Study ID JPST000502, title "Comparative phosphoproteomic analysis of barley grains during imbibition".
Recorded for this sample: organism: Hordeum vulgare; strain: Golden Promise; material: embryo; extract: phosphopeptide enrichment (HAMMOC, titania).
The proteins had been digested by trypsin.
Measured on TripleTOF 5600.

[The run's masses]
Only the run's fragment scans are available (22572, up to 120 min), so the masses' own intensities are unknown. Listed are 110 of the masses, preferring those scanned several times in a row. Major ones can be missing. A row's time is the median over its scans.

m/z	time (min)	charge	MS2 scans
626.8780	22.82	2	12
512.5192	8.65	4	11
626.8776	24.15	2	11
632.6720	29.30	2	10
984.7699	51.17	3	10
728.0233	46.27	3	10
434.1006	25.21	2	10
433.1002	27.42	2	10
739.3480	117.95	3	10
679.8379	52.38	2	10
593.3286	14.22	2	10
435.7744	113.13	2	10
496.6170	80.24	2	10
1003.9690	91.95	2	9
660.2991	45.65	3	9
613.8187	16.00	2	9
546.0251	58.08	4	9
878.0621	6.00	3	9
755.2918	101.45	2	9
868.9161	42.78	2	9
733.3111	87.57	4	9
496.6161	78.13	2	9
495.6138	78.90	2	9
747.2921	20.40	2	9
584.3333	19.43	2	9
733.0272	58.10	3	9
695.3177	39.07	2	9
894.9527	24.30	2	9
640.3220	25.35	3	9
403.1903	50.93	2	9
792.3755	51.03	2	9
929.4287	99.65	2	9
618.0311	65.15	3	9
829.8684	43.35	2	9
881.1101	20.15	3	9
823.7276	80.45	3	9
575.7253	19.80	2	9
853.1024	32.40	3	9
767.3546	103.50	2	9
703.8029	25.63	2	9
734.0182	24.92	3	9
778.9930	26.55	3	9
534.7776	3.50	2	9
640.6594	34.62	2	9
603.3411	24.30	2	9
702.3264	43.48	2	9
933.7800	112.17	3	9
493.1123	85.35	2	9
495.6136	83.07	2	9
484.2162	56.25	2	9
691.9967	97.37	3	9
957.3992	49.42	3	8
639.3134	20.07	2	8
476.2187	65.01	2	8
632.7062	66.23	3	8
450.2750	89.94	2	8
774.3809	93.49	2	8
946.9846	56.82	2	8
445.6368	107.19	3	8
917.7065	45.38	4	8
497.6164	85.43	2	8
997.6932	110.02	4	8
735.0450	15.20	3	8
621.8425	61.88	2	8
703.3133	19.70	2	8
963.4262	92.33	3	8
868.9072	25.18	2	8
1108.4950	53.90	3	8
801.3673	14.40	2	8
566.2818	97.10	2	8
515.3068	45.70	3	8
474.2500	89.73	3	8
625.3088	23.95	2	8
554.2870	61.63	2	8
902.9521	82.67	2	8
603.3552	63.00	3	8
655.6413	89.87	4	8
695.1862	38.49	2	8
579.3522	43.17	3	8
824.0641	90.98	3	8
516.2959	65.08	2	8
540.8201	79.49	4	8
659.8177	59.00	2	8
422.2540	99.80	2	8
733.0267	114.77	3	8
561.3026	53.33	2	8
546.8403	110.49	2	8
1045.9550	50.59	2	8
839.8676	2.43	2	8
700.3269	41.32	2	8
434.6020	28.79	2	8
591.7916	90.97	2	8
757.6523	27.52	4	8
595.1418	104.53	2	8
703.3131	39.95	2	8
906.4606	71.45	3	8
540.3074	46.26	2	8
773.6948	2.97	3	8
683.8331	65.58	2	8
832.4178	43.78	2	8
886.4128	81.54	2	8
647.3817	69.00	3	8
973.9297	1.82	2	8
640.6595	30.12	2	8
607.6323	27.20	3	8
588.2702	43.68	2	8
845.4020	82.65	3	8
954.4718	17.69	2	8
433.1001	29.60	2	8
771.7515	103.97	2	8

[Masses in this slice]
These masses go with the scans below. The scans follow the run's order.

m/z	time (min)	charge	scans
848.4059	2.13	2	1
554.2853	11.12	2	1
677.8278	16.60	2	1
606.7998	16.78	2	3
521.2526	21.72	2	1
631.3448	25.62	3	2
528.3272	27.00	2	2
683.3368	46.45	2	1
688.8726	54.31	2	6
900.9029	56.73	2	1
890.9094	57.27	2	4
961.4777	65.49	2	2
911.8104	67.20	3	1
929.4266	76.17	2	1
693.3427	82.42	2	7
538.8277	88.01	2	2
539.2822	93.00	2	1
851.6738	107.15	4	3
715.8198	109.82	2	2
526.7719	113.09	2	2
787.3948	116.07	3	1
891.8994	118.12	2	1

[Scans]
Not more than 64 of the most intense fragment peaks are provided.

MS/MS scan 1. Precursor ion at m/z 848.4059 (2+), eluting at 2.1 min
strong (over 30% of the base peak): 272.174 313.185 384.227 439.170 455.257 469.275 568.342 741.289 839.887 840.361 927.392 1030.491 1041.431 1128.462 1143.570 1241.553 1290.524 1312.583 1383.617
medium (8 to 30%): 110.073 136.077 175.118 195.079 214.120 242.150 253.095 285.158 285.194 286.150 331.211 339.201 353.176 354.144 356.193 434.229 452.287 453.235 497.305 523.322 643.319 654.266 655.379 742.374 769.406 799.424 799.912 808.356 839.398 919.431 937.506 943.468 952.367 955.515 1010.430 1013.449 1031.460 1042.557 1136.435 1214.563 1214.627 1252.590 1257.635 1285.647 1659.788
Fragment matches:
y1 +R 175.118
y2 +P 272.174
y3 +S[Phospho] 439.170
y5 +SQ 654.266
y6 +S 741.289
y7 +V 840.361
y8 +S 927.392
y9 +N 1041.431
y10 +S 1128.462
y11 +L 1241.553
y12 +A 1312.583
y13 +A 1383.617
b3 +AAA 214.120
b4 +V 313.185
b5 +A 384.227
b6 +A 455.257
b7 +L 568.342
b8 +S 655.379
b9 +N 769.406
b11 +SV 955.515
b12 +S 1042.557
b14 +SQ 1257.635
y6-98 643.319
y7-98 742.374
y9-98 943.468
y10-98 1030.491
y11-98 1143.570
y12-98 1214.627
y13-98 1285.647
b11-18 937.506
prec-98^2 799.424
prec-18^2 839.398
prec-17^2 839.887
int(AAV) 242.150
Sequence: AAAVAALSNSVSSQS[Phospho]PR
Posterior probability: 0.95

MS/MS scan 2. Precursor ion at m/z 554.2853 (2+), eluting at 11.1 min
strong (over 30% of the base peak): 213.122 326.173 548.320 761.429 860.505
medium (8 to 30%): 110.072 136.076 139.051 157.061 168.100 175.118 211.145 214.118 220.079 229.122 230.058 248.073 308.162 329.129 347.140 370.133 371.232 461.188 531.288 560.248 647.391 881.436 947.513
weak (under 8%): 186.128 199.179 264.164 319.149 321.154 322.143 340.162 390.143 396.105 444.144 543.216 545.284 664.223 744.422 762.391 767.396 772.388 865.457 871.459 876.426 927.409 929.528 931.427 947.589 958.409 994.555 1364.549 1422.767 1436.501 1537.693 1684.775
Fragment matches:
y1 +R 175.118
y4 +PLY 548.320
y5 +V 647.391
y6 +N 761.429
y7 +V 860.505
y8 +S 947.513
b2 +C[Carbamidomethyl]S 248.073
b3 +V 347.140
b4 +N 461.188
b5 +V 560.248
y2-17 321.154
y4-17 531.288
y8-18 929.528
b2-18 230.058
b3-18 329.129
b5-17 543.216
a2 220.079
a3 319.149
prec-18^2 545.284
int(PL) 211.145
int(VN) 214.118
immonium Y 136.076
Sequence: C[Carbamidomethyl]SVNVPLYR
Posterior probability: 0.99

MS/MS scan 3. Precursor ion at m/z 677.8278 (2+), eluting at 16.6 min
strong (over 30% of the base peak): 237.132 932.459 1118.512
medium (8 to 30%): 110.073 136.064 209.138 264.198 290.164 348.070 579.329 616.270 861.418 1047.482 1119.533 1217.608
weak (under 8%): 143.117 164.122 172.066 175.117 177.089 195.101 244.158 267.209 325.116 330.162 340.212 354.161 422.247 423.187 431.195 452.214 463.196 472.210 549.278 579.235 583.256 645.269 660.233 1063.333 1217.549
Fragment matches:
y1 +R 175.117
y7 861.418
y8 +A 932.459
y9 +D 1047.482
y10 +A 1118.512
y11 +V 1217.608
b2 +HV 237.132
b3-18 290.164
a2 209.138
immonium H 110.073
Sequence: HVADASSQQQQR
Posterior probability: 0.99

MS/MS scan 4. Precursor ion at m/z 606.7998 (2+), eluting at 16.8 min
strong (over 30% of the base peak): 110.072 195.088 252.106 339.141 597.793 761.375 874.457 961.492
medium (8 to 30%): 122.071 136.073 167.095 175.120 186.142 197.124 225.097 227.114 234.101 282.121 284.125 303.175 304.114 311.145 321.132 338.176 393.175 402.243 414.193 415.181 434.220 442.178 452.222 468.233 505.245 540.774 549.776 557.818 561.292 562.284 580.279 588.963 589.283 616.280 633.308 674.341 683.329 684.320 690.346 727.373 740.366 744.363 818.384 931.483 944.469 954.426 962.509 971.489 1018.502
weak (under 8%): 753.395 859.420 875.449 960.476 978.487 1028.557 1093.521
Fragment matches:
y1 +R 175.120
y2 +Q 303.175
y3 +V 402.243
y5 +QC 633.308
y6 +Q 761.375
y7 +L 874.457
y8 +S 961.492
y9^2 +H 549.776
b3 +GGH 252.106
b4 +S 339.141
b5 +L 452.222
b6 +Q 580.279
y5-17 616.280
y8-17 944.469
y9-18^2 540.774
b3-18 234.101
b4-18 321.132
b5-18 434.220
b6-18 562.284
a4 311.145
prec-18^2 597.793
int(GH) 195.088
int(HS) 225.097
int(GHS) 282.121
immonium H 110.072
Sequence: GGHSLQQCVQR
Posterior probability: 0.99

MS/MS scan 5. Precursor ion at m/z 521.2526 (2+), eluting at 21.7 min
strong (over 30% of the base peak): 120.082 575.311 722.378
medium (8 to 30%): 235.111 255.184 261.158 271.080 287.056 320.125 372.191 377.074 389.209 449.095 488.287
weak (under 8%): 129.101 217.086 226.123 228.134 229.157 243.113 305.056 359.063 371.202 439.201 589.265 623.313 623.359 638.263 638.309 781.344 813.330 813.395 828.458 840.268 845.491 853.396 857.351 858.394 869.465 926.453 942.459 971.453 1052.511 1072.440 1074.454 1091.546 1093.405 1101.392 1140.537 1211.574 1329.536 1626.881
Fragment matches:
y2 +NK 261.158
y3 +Q 389.209
y4 +V 488.287
y5 +S 575.311
y6 +F 722.378
y7 +F 869.465
b3 +DGF 320.125
b7 781.344
y1-18 129.101
y3-18 371.202
y3-17 372.191
int(VQ) 228.134
immonium F 120.082
Sequence: DGFFSVQNK
Posterior probability: 0.99

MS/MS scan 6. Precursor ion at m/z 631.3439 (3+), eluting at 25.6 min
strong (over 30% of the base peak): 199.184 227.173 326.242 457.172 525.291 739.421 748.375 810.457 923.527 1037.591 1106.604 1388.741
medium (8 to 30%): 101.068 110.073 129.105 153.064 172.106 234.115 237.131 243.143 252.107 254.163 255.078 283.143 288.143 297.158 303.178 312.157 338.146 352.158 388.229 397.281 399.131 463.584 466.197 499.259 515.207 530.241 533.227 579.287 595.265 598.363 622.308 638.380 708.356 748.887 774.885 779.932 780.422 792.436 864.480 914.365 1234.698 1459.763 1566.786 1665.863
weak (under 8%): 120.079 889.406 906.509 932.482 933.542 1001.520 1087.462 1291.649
Fragment matches:
y3 +NVR 388.229
y4 +H 525.291
y5 +I 638.380
y6 +T 739.421
y7 +A 810.457
y8 +L 923.527
y9 +N 1037.591
y13^2 748.375
y14 +A 1566.786
y15 +V 1665.863
b2 +LL 227.173
b3 +V 326.242
b4 +A 397.281
y7-18 792.436
y8-17 906.509
y14-18^2 774.885
a2 199.184
int(HN) 252.107
immonium H 110.073
Sequence: LLVAP[Oxidation]GQC[Carbamidomethyl]NLATIHNVR
Posterior probability: 0.70
Could also be: none of these, probability 0.30

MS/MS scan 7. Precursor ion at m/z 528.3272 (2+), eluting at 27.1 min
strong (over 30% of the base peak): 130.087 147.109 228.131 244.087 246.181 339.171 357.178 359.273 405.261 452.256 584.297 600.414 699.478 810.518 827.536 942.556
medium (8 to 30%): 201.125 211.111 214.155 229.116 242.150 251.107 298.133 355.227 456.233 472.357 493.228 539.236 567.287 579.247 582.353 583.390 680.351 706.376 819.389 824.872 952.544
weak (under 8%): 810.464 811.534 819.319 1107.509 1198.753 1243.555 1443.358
Fragment matches:
y2 +VK 246.181
y4 +LI 472.357
y5 +Q 600.414
y6 +V 699.478
y7 +Q 827.536
y8 +D 942.556
b2 +LD 229.116
b3 +Q 357.178
b5 +VQ 584.297
b7 +LI 810.464
y1-17 130.087
y5-17 583.390
y7-17 810.518
b2-18 211.111
b3-18 339.171
b5-17 567.287
b6-17 680.351
a2 201.125
int(QL-28) 214.155
int(QL) 242.150
Sequence: LDQVQLIVK
Posterior probability: 0.99

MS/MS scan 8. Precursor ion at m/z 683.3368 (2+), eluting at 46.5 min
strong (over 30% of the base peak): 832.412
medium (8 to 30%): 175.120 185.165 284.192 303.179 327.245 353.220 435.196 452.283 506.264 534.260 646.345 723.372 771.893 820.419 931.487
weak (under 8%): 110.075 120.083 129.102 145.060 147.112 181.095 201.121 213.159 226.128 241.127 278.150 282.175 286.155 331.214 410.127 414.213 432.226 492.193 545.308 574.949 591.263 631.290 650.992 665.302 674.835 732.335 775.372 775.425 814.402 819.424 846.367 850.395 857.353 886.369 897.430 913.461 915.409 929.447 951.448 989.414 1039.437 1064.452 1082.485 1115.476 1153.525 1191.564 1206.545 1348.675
Fragment matches:
y1 +R 175.120
y2 +Q 303.179
y3 +E 432.226
y4 +L 545.308
y5 +T 646.345
y7 +GE 832.412
y8 +V 931.487
y9 +C[Trioxidation] 1082.485
y10 +A 1153.525
b2 +VI 213.159
b3 +A 284.192
b4 +C[Trioxidation] 435.196
b5 +V 534.260
b11 1191.564
y2-17 286.155
y3-18 414.213
y7-18 814.402
y8-18 913.461
y9-18 1064.452
a2 185.165
a5 506.264
prec-17^2 674.835
Sequence: VIAC[Trioxidation]VGETLEQR
Posterior probability: 0.90

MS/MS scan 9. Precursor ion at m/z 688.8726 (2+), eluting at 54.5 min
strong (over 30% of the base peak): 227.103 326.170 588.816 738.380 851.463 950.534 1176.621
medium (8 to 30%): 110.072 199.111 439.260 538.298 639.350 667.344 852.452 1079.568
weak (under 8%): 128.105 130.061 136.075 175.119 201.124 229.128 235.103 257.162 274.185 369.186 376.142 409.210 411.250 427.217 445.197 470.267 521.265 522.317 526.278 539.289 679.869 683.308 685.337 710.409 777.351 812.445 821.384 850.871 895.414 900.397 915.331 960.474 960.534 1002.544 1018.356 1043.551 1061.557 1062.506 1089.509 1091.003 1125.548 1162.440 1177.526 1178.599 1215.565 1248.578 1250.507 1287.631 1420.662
Fragment matches:
y1 +R 175.119
y2 +V 274.185
y4 +YT 538.298
y5 +E 667.344
y6 +A 738.380
y7 +I 851.463
y8 +V 950.534
y9 +E 1079.568
y10 +P 1176.621
y10^2 588.816
y11^2 +T 639.350
b2 +VT 201.124
b4 +PE 427.217
b5 +V 526.278
b7 +IA 710.409
y2-17 257.162
y4-17 521.265
y9-18 1061.557
b4-18 409.210
prec-18^2 679.869
int(PE) 227.103
int(PEV) 326.170
immonium Y 136.075
Sequence: VTPEVIAEYTVR
Posterior probability: 0.99

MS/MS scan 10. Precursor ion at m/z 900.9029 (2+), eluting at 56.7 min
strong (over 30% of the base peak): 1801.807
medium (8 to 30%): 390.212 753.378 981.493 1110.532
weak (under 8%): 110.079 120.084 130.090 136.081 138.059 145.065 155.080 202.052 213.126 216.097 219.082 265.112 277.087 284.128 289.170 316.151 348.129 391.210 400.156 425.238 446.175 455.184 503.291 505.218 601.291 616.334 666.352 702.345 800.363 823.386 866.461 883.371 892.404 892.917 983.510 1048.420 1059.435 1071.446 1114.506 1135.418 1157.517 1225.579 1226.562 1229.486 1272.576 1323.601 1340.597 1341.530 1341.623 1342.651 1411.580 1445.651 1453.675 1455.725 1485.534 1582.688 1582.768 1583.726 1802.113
Fragment matches:
y3 +TNR 390.212
y4 +L 503.291
y5 +Y 666.352
y6 +S 753.378
y7 +I 866.461
y8 +D 981.493
y9 +E 1110.532
y10 +D 1225.579
y11 +D 1340.597
y12 +L 1453.675
b2 +AM[Oxidation] 219.082
b9 1048.420
b12 +SYL 1411.580
b2-64 155.080
b10-64 1071.446
prec-17^2 892.404
int(DIS) 316.151
Sequence: AM[Oxidation]ELDDEDISYLTNR
Posterior probability: 0.99

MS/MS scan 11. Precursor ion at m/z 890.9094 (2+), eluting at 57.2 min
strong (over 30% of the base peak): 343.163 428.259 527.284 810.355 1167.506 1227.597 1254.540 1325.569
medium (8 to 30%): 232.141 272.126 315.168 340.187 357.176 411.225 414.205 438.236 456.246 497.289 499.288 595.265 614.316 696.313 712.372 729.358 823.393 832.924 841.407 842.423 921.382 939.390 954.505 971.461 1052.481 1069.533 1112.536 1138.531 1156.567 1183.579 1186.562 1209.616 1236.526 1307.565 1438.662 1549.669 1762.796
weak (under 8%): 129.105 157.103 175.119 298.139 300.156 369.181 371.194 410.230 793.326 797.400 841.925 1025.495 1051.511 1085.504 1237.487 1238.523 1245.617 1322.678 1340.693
Fragment matches:
y1 +R 175.119
y2 +G 232.141
y4 +PV 428.259
y5 +S[Phospho] 595.265
y6 +T 696.313
y7 +N 810.355
y8 +E 939.390
y9 +L 1052.481
y10 +D 1167.506
y11 +S 1254.540
y12 +A 1325.569
y13 +L 1438.662
b3 +GVD 272.126
b4 +A 343.163
b5 +L 456.246
b6 +A 527.284
b7 +S 614.316
b9 +DL 842.423
b10 +E 971.461
b11 +N 1085.504
b12 +T 1186.562
b15 +S[Phospho]PV 1549.669
y5-98 497.289
y7-98 712.372
y7-17 793.326
y8-98 841.407
y8-18 921.382
y9-98 954.505
y10-98 1069.533
y11-98 1156.567
y11-18 1236.526
y11-17 1237.487
y12-98 1227.597
y12-18 1307.565
y13-98 1340.693
b5-18 438.236
a4 315.168
a6 499.288
prec-98^2 841.925
int(DAL) 300.156
int(LEN) 357.176
int(DALA) 371.194
Sequence: GVDALASDLENTS[Phospho]PVGR
Posterior probability: 0.99

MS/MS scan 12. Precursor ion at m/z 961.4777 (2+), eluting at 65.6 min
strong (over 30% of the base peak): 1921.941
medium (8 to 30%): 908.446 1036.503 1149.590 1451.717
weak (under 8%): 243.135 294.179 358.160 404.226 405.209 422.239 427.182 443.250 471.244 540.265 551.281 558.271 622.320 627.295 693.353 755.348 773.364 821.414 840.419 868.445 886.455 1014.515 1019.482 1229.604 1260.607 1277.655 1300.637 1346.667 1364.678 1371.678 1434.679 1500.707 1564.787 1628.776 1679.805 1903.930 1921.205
Fragment matches:
y2 +FK 294.179
y3 +Q 422.239
y4 +E 551.281
y5 +A 622.320
y6 +A 693.353
y7 +Q 821.414
y8 +S 908.446
y9 +Q 1036.503
y10 +L 1149.590
y11 +Q 1277.655
y12 +S 1364.678
y13 +S 1451.717
y14 +L 1564.787
y15 +D 1679.805
y15^2 840.419
b2 +IE 243.135
b3 +D 358.160
b4 +L 471.244
b5 +S 558.271
b7 +SQ 773.364
b8 +L 886.455
b9 +Q 1014.515
b11 +SQ 1229.604
b12 +A 1300.637
b13 +A 1371.678
b14 +E 1500.707
b15 +Q 1628.776
y3-18 404.226
y3-17 405.209
y9-17 1019.482
y11-17 1260.607
y12-18 1346.667
y13-17 1434.679
b5-18 540.265
b6-18 627.295
b7-18 755.348
b8-18 868.445
a4 443.250
prec 1921.941
Sequence: IEDLSSQLQSQAAEQFK
Posterior probability: 0.99

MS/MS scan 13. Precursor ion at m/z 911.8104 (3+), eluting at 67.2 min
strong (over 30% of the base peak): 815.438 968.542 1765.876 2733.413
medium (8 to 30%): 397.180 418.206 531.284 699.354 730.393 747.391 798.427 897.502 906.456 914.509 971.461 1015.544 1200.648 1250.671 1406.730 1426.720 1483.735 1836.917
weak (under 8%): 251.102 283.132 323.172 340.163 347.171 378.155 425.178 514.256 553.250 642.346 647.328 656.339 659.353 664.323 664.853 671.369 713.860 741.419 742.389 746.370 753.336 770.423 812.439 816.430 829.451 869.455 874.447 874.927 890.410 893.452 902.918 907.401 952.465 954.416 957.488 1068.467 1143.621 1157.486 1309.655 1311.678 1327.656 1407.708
Fragment matches:
y3 +GDR 347.171
y4 +A 418.206
y5 +I 531.284
y8 +GNI 815.438
y9 +V 914.509
y10 +T 1015.544
y11 +Q 1143.621
y12 +G 1200.648
y14 +PE 1426.720
y14^2 713.860
y15 +G 1483.735
y15^2 742.389
y18 +PGQ 1765.876
y19 +A 1836.917
b7 699.354
b8 +V 798.427
b9 +V 897.502
b10 +A 968.542
b13 +PGQ 1250.671
y5-17 514.256
y13-18 1311.678
y13-18^2 656.339
y18-18^2 874.447
y18-17^2 874.927
a7 671.369
prec 2733.413
int(PGQG) 340.163
Sequence: GVKDEGLVVAPGQGPEGQTVGNIIAGDR
Posterior probability: 0.98

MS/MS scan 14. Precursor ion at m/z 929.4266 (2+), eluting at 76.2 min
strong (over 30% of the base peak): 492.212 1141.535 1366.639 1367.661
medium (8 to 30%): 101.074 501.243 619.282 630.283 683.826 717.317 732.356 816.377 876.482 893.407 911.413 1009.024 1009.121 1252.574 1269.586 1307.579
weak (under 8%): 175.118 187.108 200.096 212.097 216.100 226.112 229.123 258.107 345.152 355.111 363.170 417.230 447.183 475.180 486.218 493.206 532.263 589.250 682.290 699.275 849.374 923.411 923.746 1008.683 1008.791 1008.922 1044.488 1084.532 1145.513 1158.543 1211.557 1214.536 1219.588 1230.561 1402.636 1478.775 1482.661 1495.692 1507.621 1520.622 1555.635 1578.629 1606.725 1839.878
Fragment matches:
y1 +R 175.118
y3 +YY 501.243
y4 +E 630.283
y5 +W 816.377
y7 +ID 1044.488
y8 +P 1141.535
y9 +Q 1269.586
y10 +P 1366.639
y10^2 683.826
y11 +E 1495.692
b3 +FSQ 363.170
b4 +E 492.212
b6 +PQ 717.317
y9-17 1252.574
y12-17 1606.725
b3-18 345.152
b4-17 475.180
b10-17 1211.557
int(SQ) 216.100
int(QE) 258.107
Sequence: FSQEPQPIDWEYYR
Posterior probability: 0.99

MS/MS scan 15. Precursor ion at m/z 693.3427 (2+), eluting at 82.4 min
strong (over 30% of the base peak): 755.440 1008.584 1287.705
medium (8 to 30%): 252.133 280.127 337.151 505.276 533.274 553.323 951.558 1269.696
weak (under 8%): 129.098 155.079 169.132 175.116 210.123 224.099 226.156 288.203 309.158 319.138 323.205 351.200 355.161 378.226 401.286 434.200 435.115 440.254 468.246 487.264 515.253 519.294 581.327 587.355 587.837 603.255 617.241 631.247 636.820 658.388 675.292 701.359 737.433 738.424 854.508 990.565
Fragment matches:
y1 +R 175.116
y2 +L 288.203
y3 +L 401.286
y5 +GE 587.355
y6 +A 658.388
y7 +P 755.440
y7^2 378.226
y8 +V 854.508
y9 +P 951.558
y10 +G 1008.584
y11^2 +P 553.323
y12^2 +S[Phospho] 636.820
b6 631.247
y7-18 737.433
y7-17 738.424
y10-18 990.565
y12-98^2 587.837
b3-98 280.127
b4-98 337.151
b5-98 434.200
b6-98 533.274
b8-98 701.359
a6 603.255
int(PG) 155.079
int(PGP) 252.133
int(PGPV) 351.200
int(PAGE) 355.161
int(PAGEL) 468.246
int(PGPVPA) 519.294
int(PAGELL) 581.327
Sequence: [Acetyl]-AS[Phospho]PGPVPAGELLR
Posterior probability: 0.99

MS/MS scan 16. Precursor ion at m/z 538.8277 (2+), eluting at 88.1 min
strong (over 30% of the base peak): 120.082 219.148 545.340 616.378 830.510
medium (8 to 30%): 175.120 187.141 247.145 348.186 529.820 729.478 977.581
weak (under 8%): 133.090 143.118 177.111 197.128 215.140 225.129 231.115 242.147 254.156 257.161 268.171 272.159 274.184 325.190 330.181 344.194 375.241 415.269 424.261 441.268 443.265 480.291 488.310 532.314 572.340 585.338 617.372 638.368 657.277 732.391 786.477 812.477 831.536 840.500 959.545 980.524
Fragment matches:
y1 +R 175.120
y2 +V 274.184
y3 +T 375.241
y5 +GL 545.340
y6 +A 616.378
y8 +TL 830.510
y9 +F 977.581
b2 +VF 247.145
b3 +T 348.186
b5 +LA 532.314
y2-17 257.161
y9-18^2 480.291
b3-18 330.181
b4-18 443.265
a2 219.148
prec-18^2 529.820
int(TL-18) 197.128
int(TL) 215.140
int(GLT) 272.159
immonium F 120.082
Sequence: VFTLAGLTVR
Posterior probability: 0.99

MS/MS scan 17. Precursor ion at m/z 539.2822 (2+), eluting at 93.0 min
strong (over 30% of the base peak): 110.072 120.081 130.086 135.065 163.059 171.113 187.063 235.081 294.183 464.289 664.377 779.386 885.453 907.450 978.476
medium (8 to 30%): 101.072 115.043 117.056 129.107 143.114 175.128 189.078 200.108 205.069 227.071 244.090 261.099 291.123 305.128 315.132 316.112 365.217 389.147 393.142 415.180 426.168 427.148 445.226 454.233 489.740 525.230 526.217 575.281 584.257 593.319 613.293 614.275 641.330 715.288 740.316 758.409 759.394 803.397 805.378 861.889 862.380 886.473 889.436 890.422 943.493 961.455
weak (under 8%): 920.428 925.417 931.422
Fragment matches:
y2 +FK 294.183
y3 +A 365.217
y4 +V 464.289
y5 +E 593.319
y6 +A 664.377
y7 +D 779.386
y8 +Q 907.450
y8^2 454.233
y9 +A 978.476
y9^2 489.740
b2 +VA 171.113
b6 614.275
y1-17 130.086
y8-18 889.436
y8-17 890.422
y8-18^2 445.226
y9-17 961.455
int(AQD) 315.132
int(DAE) 316.112
int(DAEV) 415.180
immonium F 120.081
Sequence: VAQDAEVAFK
Posterior probability: 0.99

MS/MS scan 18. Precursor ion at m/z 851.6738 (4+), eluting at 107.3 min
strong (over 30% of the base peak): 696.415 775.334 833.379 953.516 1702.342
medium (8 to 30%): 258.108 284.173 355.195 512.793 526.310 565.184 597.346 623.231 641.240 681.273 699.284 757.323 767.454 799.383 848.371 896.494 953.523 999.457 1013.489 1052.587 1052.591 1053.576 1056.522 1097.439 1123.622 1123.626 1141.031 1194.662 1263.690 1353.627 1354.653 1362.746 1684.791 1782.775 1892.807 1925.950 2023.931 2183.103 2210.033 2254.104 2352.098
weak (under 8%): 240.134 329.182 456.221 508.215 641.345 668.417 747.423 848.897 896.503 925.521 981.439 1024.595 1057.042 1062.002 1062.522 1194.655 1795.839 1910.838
Fragment matches:
y2 +HK 284.173
y4 +GD 456.221
y5 +S[Phospho] 623.231
y9 1097.439
y14^2 848.371
y15 +S 1782.775
y16 +Q 1910.838
y17 +L 2023.931
y18^2 +V 1062.002
y19 +S 2210.033
y20^2 +A 1141.031
y21 +A 2352.098
y25^2 1354.653
b4 526.310
b5 +A 597.346
b6 +V 696.415
b7 +A 767.454
b8 +E 896.494
b9 +G 953.516
b10 +V 1052.587
b11 +A 1123.622
b12 +A 1194.662
b13^2 +S 641.345
b15^2 +VL 747.423
y9-98 999.457
y12-98 1353.627
y14-98^2 799.383
y15-98 1684.791
y16-18 1892.807
y17-98 1925.950
y19-98^2 1056.522
y20-98 2183.103
y21-98 2254.104
b13-18 1263.690
b14-18 1362.746
a6 668.417
a9 925.521
a10 1024.595
prec^2 1702.342
int(AEG) 258.108
int(LQS) 329.182
Sequence: RQLQAVAEGVAASVLQSPFPEKPTEFS[Phospho]GDHK
Posterior probability: 0.90
Could also be: RQLQAVAEGVAASVLQSPFPEKPT[Phospho]EFSGDHK, probability 0.05

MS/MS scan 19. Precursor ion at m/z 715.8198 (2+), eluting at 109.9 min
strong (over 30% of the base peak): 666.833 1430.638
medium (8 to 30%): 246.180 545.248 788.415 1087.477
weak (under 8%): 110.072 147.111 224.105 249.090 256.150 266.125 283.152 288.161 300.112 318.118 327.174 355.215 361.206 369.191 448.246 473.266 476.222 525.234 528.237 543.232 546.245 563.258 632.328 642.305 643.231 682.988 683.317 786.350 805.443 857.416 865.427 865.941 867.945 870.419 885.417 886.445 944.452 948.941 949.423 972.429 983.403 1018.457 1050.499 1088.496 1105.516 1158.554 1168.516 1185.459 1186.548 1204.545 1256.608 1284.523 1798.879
Fragment matches: no assignments
Sequence: not identified

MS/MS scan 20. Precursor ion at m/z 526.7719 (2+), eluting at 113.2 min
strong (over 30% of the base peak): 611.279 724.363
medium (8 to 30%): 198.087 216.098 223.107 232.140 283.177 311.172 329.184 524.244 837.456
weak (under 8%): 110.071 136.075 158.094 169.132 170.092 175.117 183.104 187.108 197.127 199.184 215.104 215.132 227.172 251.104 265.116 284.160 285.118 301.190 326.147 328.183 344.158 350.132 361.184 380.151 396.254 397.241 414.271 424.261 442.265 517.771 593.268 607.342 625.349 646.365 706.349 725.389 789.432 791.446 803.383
Fragment matches:
y1 +R 175.117
y2 +G 232.140
y3 +E 361.184
y4 +Y 524.244
y5 +S 611.279
y6 +I 724.363
y7 +L 837.456
b3 +GGT 216.098
b4 +L 329.184
b5 +I 442.265
y1-17 158.094
y3-17 344.158
y5-18 593.268
y6-18 706.349
b3-18 198.087
b4-18 311.172
b5-18 424.261
b8-18 803.383
a5 414.271
prec-18^2 517.771
int(SY-28) 223.107
int(SY) 251.104
int(YEG) 350.132
immonium Y 136.075
Sequence: GGTLISYEGR
Posterior probability: 0.99

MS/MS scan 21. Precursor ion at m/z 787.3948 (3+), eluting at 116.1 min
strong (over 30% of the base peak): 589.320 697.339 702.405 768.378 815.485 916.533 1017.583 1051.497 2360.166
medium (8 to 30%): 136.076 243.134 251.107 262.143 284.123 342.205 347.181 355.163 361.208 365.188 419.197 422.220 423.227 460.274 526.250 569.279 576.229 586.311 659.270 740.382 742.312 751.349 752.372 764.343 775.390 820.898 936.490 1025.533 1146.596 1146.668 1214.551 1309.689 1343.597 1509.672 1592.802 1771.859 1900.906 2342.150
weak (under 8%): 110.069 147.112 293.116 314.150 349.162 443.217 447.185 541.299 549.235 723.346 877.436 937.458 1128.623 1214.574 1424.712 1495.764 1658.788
Fragment matches:
y1 +K 147.112
y2 +D 262.143
y3 +V 361.208
y4 +V 460.274
y5 +E 589.320
y6 +I 702.405
y7 +L 815.485
y8 +T 916.533
y9 +T 1017.583
y11 +YE 1309.689
y12 +D 1424.712
y13 +A 1495.764
y14 +P 1592.802
b3 +NLH 365.188
b4 +G 422.220
b5 +F 569.279
b6 +Q 697.339
b7 +A 768.378
b10 +PAD 1051.497
b10^2 526.250
b11 +Y 1214.551
b12 +E 1343.597
b15 +TTL 1658.788
b16 +I 1771.859
b17 +E 1900.906
y10-18 1128.623
b3-18 347.181
b7-17 751.349
b14-18^2 764.343
b15-18^2 820.898
b16-18^2 877.436
a7 740.382
prec 2360.166
int(IE) 243.134
int(PAD) 284.123
int(APAD) 355.163
int(PADY) 447.185
int(PADYE) 576.229
immonium H 110.069
immonium Y 136.076
Sequence: NLHGFQAPADYETTLIEVVDK
Posterior probability: 0.99

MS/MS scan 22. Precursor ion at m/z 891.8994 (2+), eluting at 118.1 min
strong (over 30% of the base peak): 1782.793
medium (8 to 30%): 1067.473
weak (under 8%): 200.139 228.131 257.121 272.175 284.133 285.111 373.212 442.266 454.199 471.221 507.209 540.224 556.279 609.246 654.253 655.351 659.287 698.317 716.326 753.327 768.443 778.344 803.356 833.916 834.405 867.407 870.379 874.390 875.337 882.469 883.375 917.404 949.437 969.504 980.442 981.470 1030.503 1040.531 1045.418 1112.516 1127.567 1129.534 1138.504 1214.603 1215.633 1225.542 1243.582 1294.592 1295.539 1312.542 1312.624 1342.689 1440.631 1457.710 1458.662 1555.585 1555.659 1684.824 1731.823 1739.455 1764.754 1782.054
Fragment matches:
y2 +PR 272.175
y3 +T 373.212
y4 +S[Phospho] 540.224
y5 +N 654.253
y6 +V 753.327
y8 +NI 980.442
y9 +S 1067.473
y10 +A 1138.504
y11 +S 1225.542
y14 +GAS 1440.631
y15 +D 1555.659
y15^2 778.344
b2 +NI 228.131
b5 +DGA 471.221
b8 +SSA 716.326
b9 +S 803.356
b10 +N 917.404
b12 +IV 1129.534
b13 +N 1243.582
y5-98 556.279
y6-98 655.351
y7-98 768.443
y8-98 882.469
y9-98 969.504
y10-98 1040.531
y11-98 1127.567
y12-98 1214.603
y12-18 1294.592
y12-17 1295.539
y14-98 1342.689
y15-98 1457.710
b5-17 454.199
b8-18 698.317
b12-17 1112.516
b14-98 1312.624
a2 200.139
prec-17^2 883.375
prec 1782.793
Sequence: NIDGASSASNIVNS[Phospho]TPR
Posterior probability: 0.60
Could also be: NIDGASSASNIVNST[Phospho]PR, probability 0.30

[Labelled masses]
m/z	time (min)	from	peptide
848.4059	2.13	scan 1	AAAVAALSNSVSSQS[Phospho]PR
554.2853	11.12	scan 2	C[Carbamidomethyl]SVNVPLYR
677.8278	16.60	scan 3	HVADASSQQQQR
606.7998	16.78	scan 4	GGHSLQQCVQR
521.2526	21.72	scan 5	DGFFSVQNK
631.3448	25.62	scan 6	LLVAP[Oxidation]GQC[Carbamidomethyl]NLATIHNVR (uncertain)
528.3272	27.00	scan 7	LDQVQLIVK
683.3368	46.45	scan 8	VIAC[Trioxidation]VGETLEQR
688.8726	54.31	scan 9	VTPEVIAEYTVR
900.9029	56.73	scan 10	AM[Oxidation]ELDDEDISYLTNR
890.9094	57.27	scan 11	GVDALASDLENTS[Phospho]PVGR
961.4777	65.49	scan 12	IEDLSSQLQSQAAEQFK
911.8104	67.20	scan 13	GVKDEGLVVAPGQGPEGQTVGNIIAGDR
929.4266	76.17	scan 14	FSQEPQPIDWEYYR
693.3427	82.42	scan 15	[Acetyl]-AS[Phospho]PGPVPAGELLR
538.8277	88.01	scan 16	VFTLAGLTVR
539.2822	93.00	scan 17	VAQDAEVAFK
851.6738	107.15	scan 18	RQLQAVAEGVAASVLQSPFPEKPTEFS[Phospho]GDHK (site uncertain)
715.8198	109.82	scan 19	not assigned
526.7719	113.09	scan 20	GGTLISYEGR
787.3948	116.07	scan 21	NLHGFQAPADYETTLIEVVDK
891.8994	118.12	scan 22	NIDGASSASNIVNS[Phospho]TPR (site uncertain)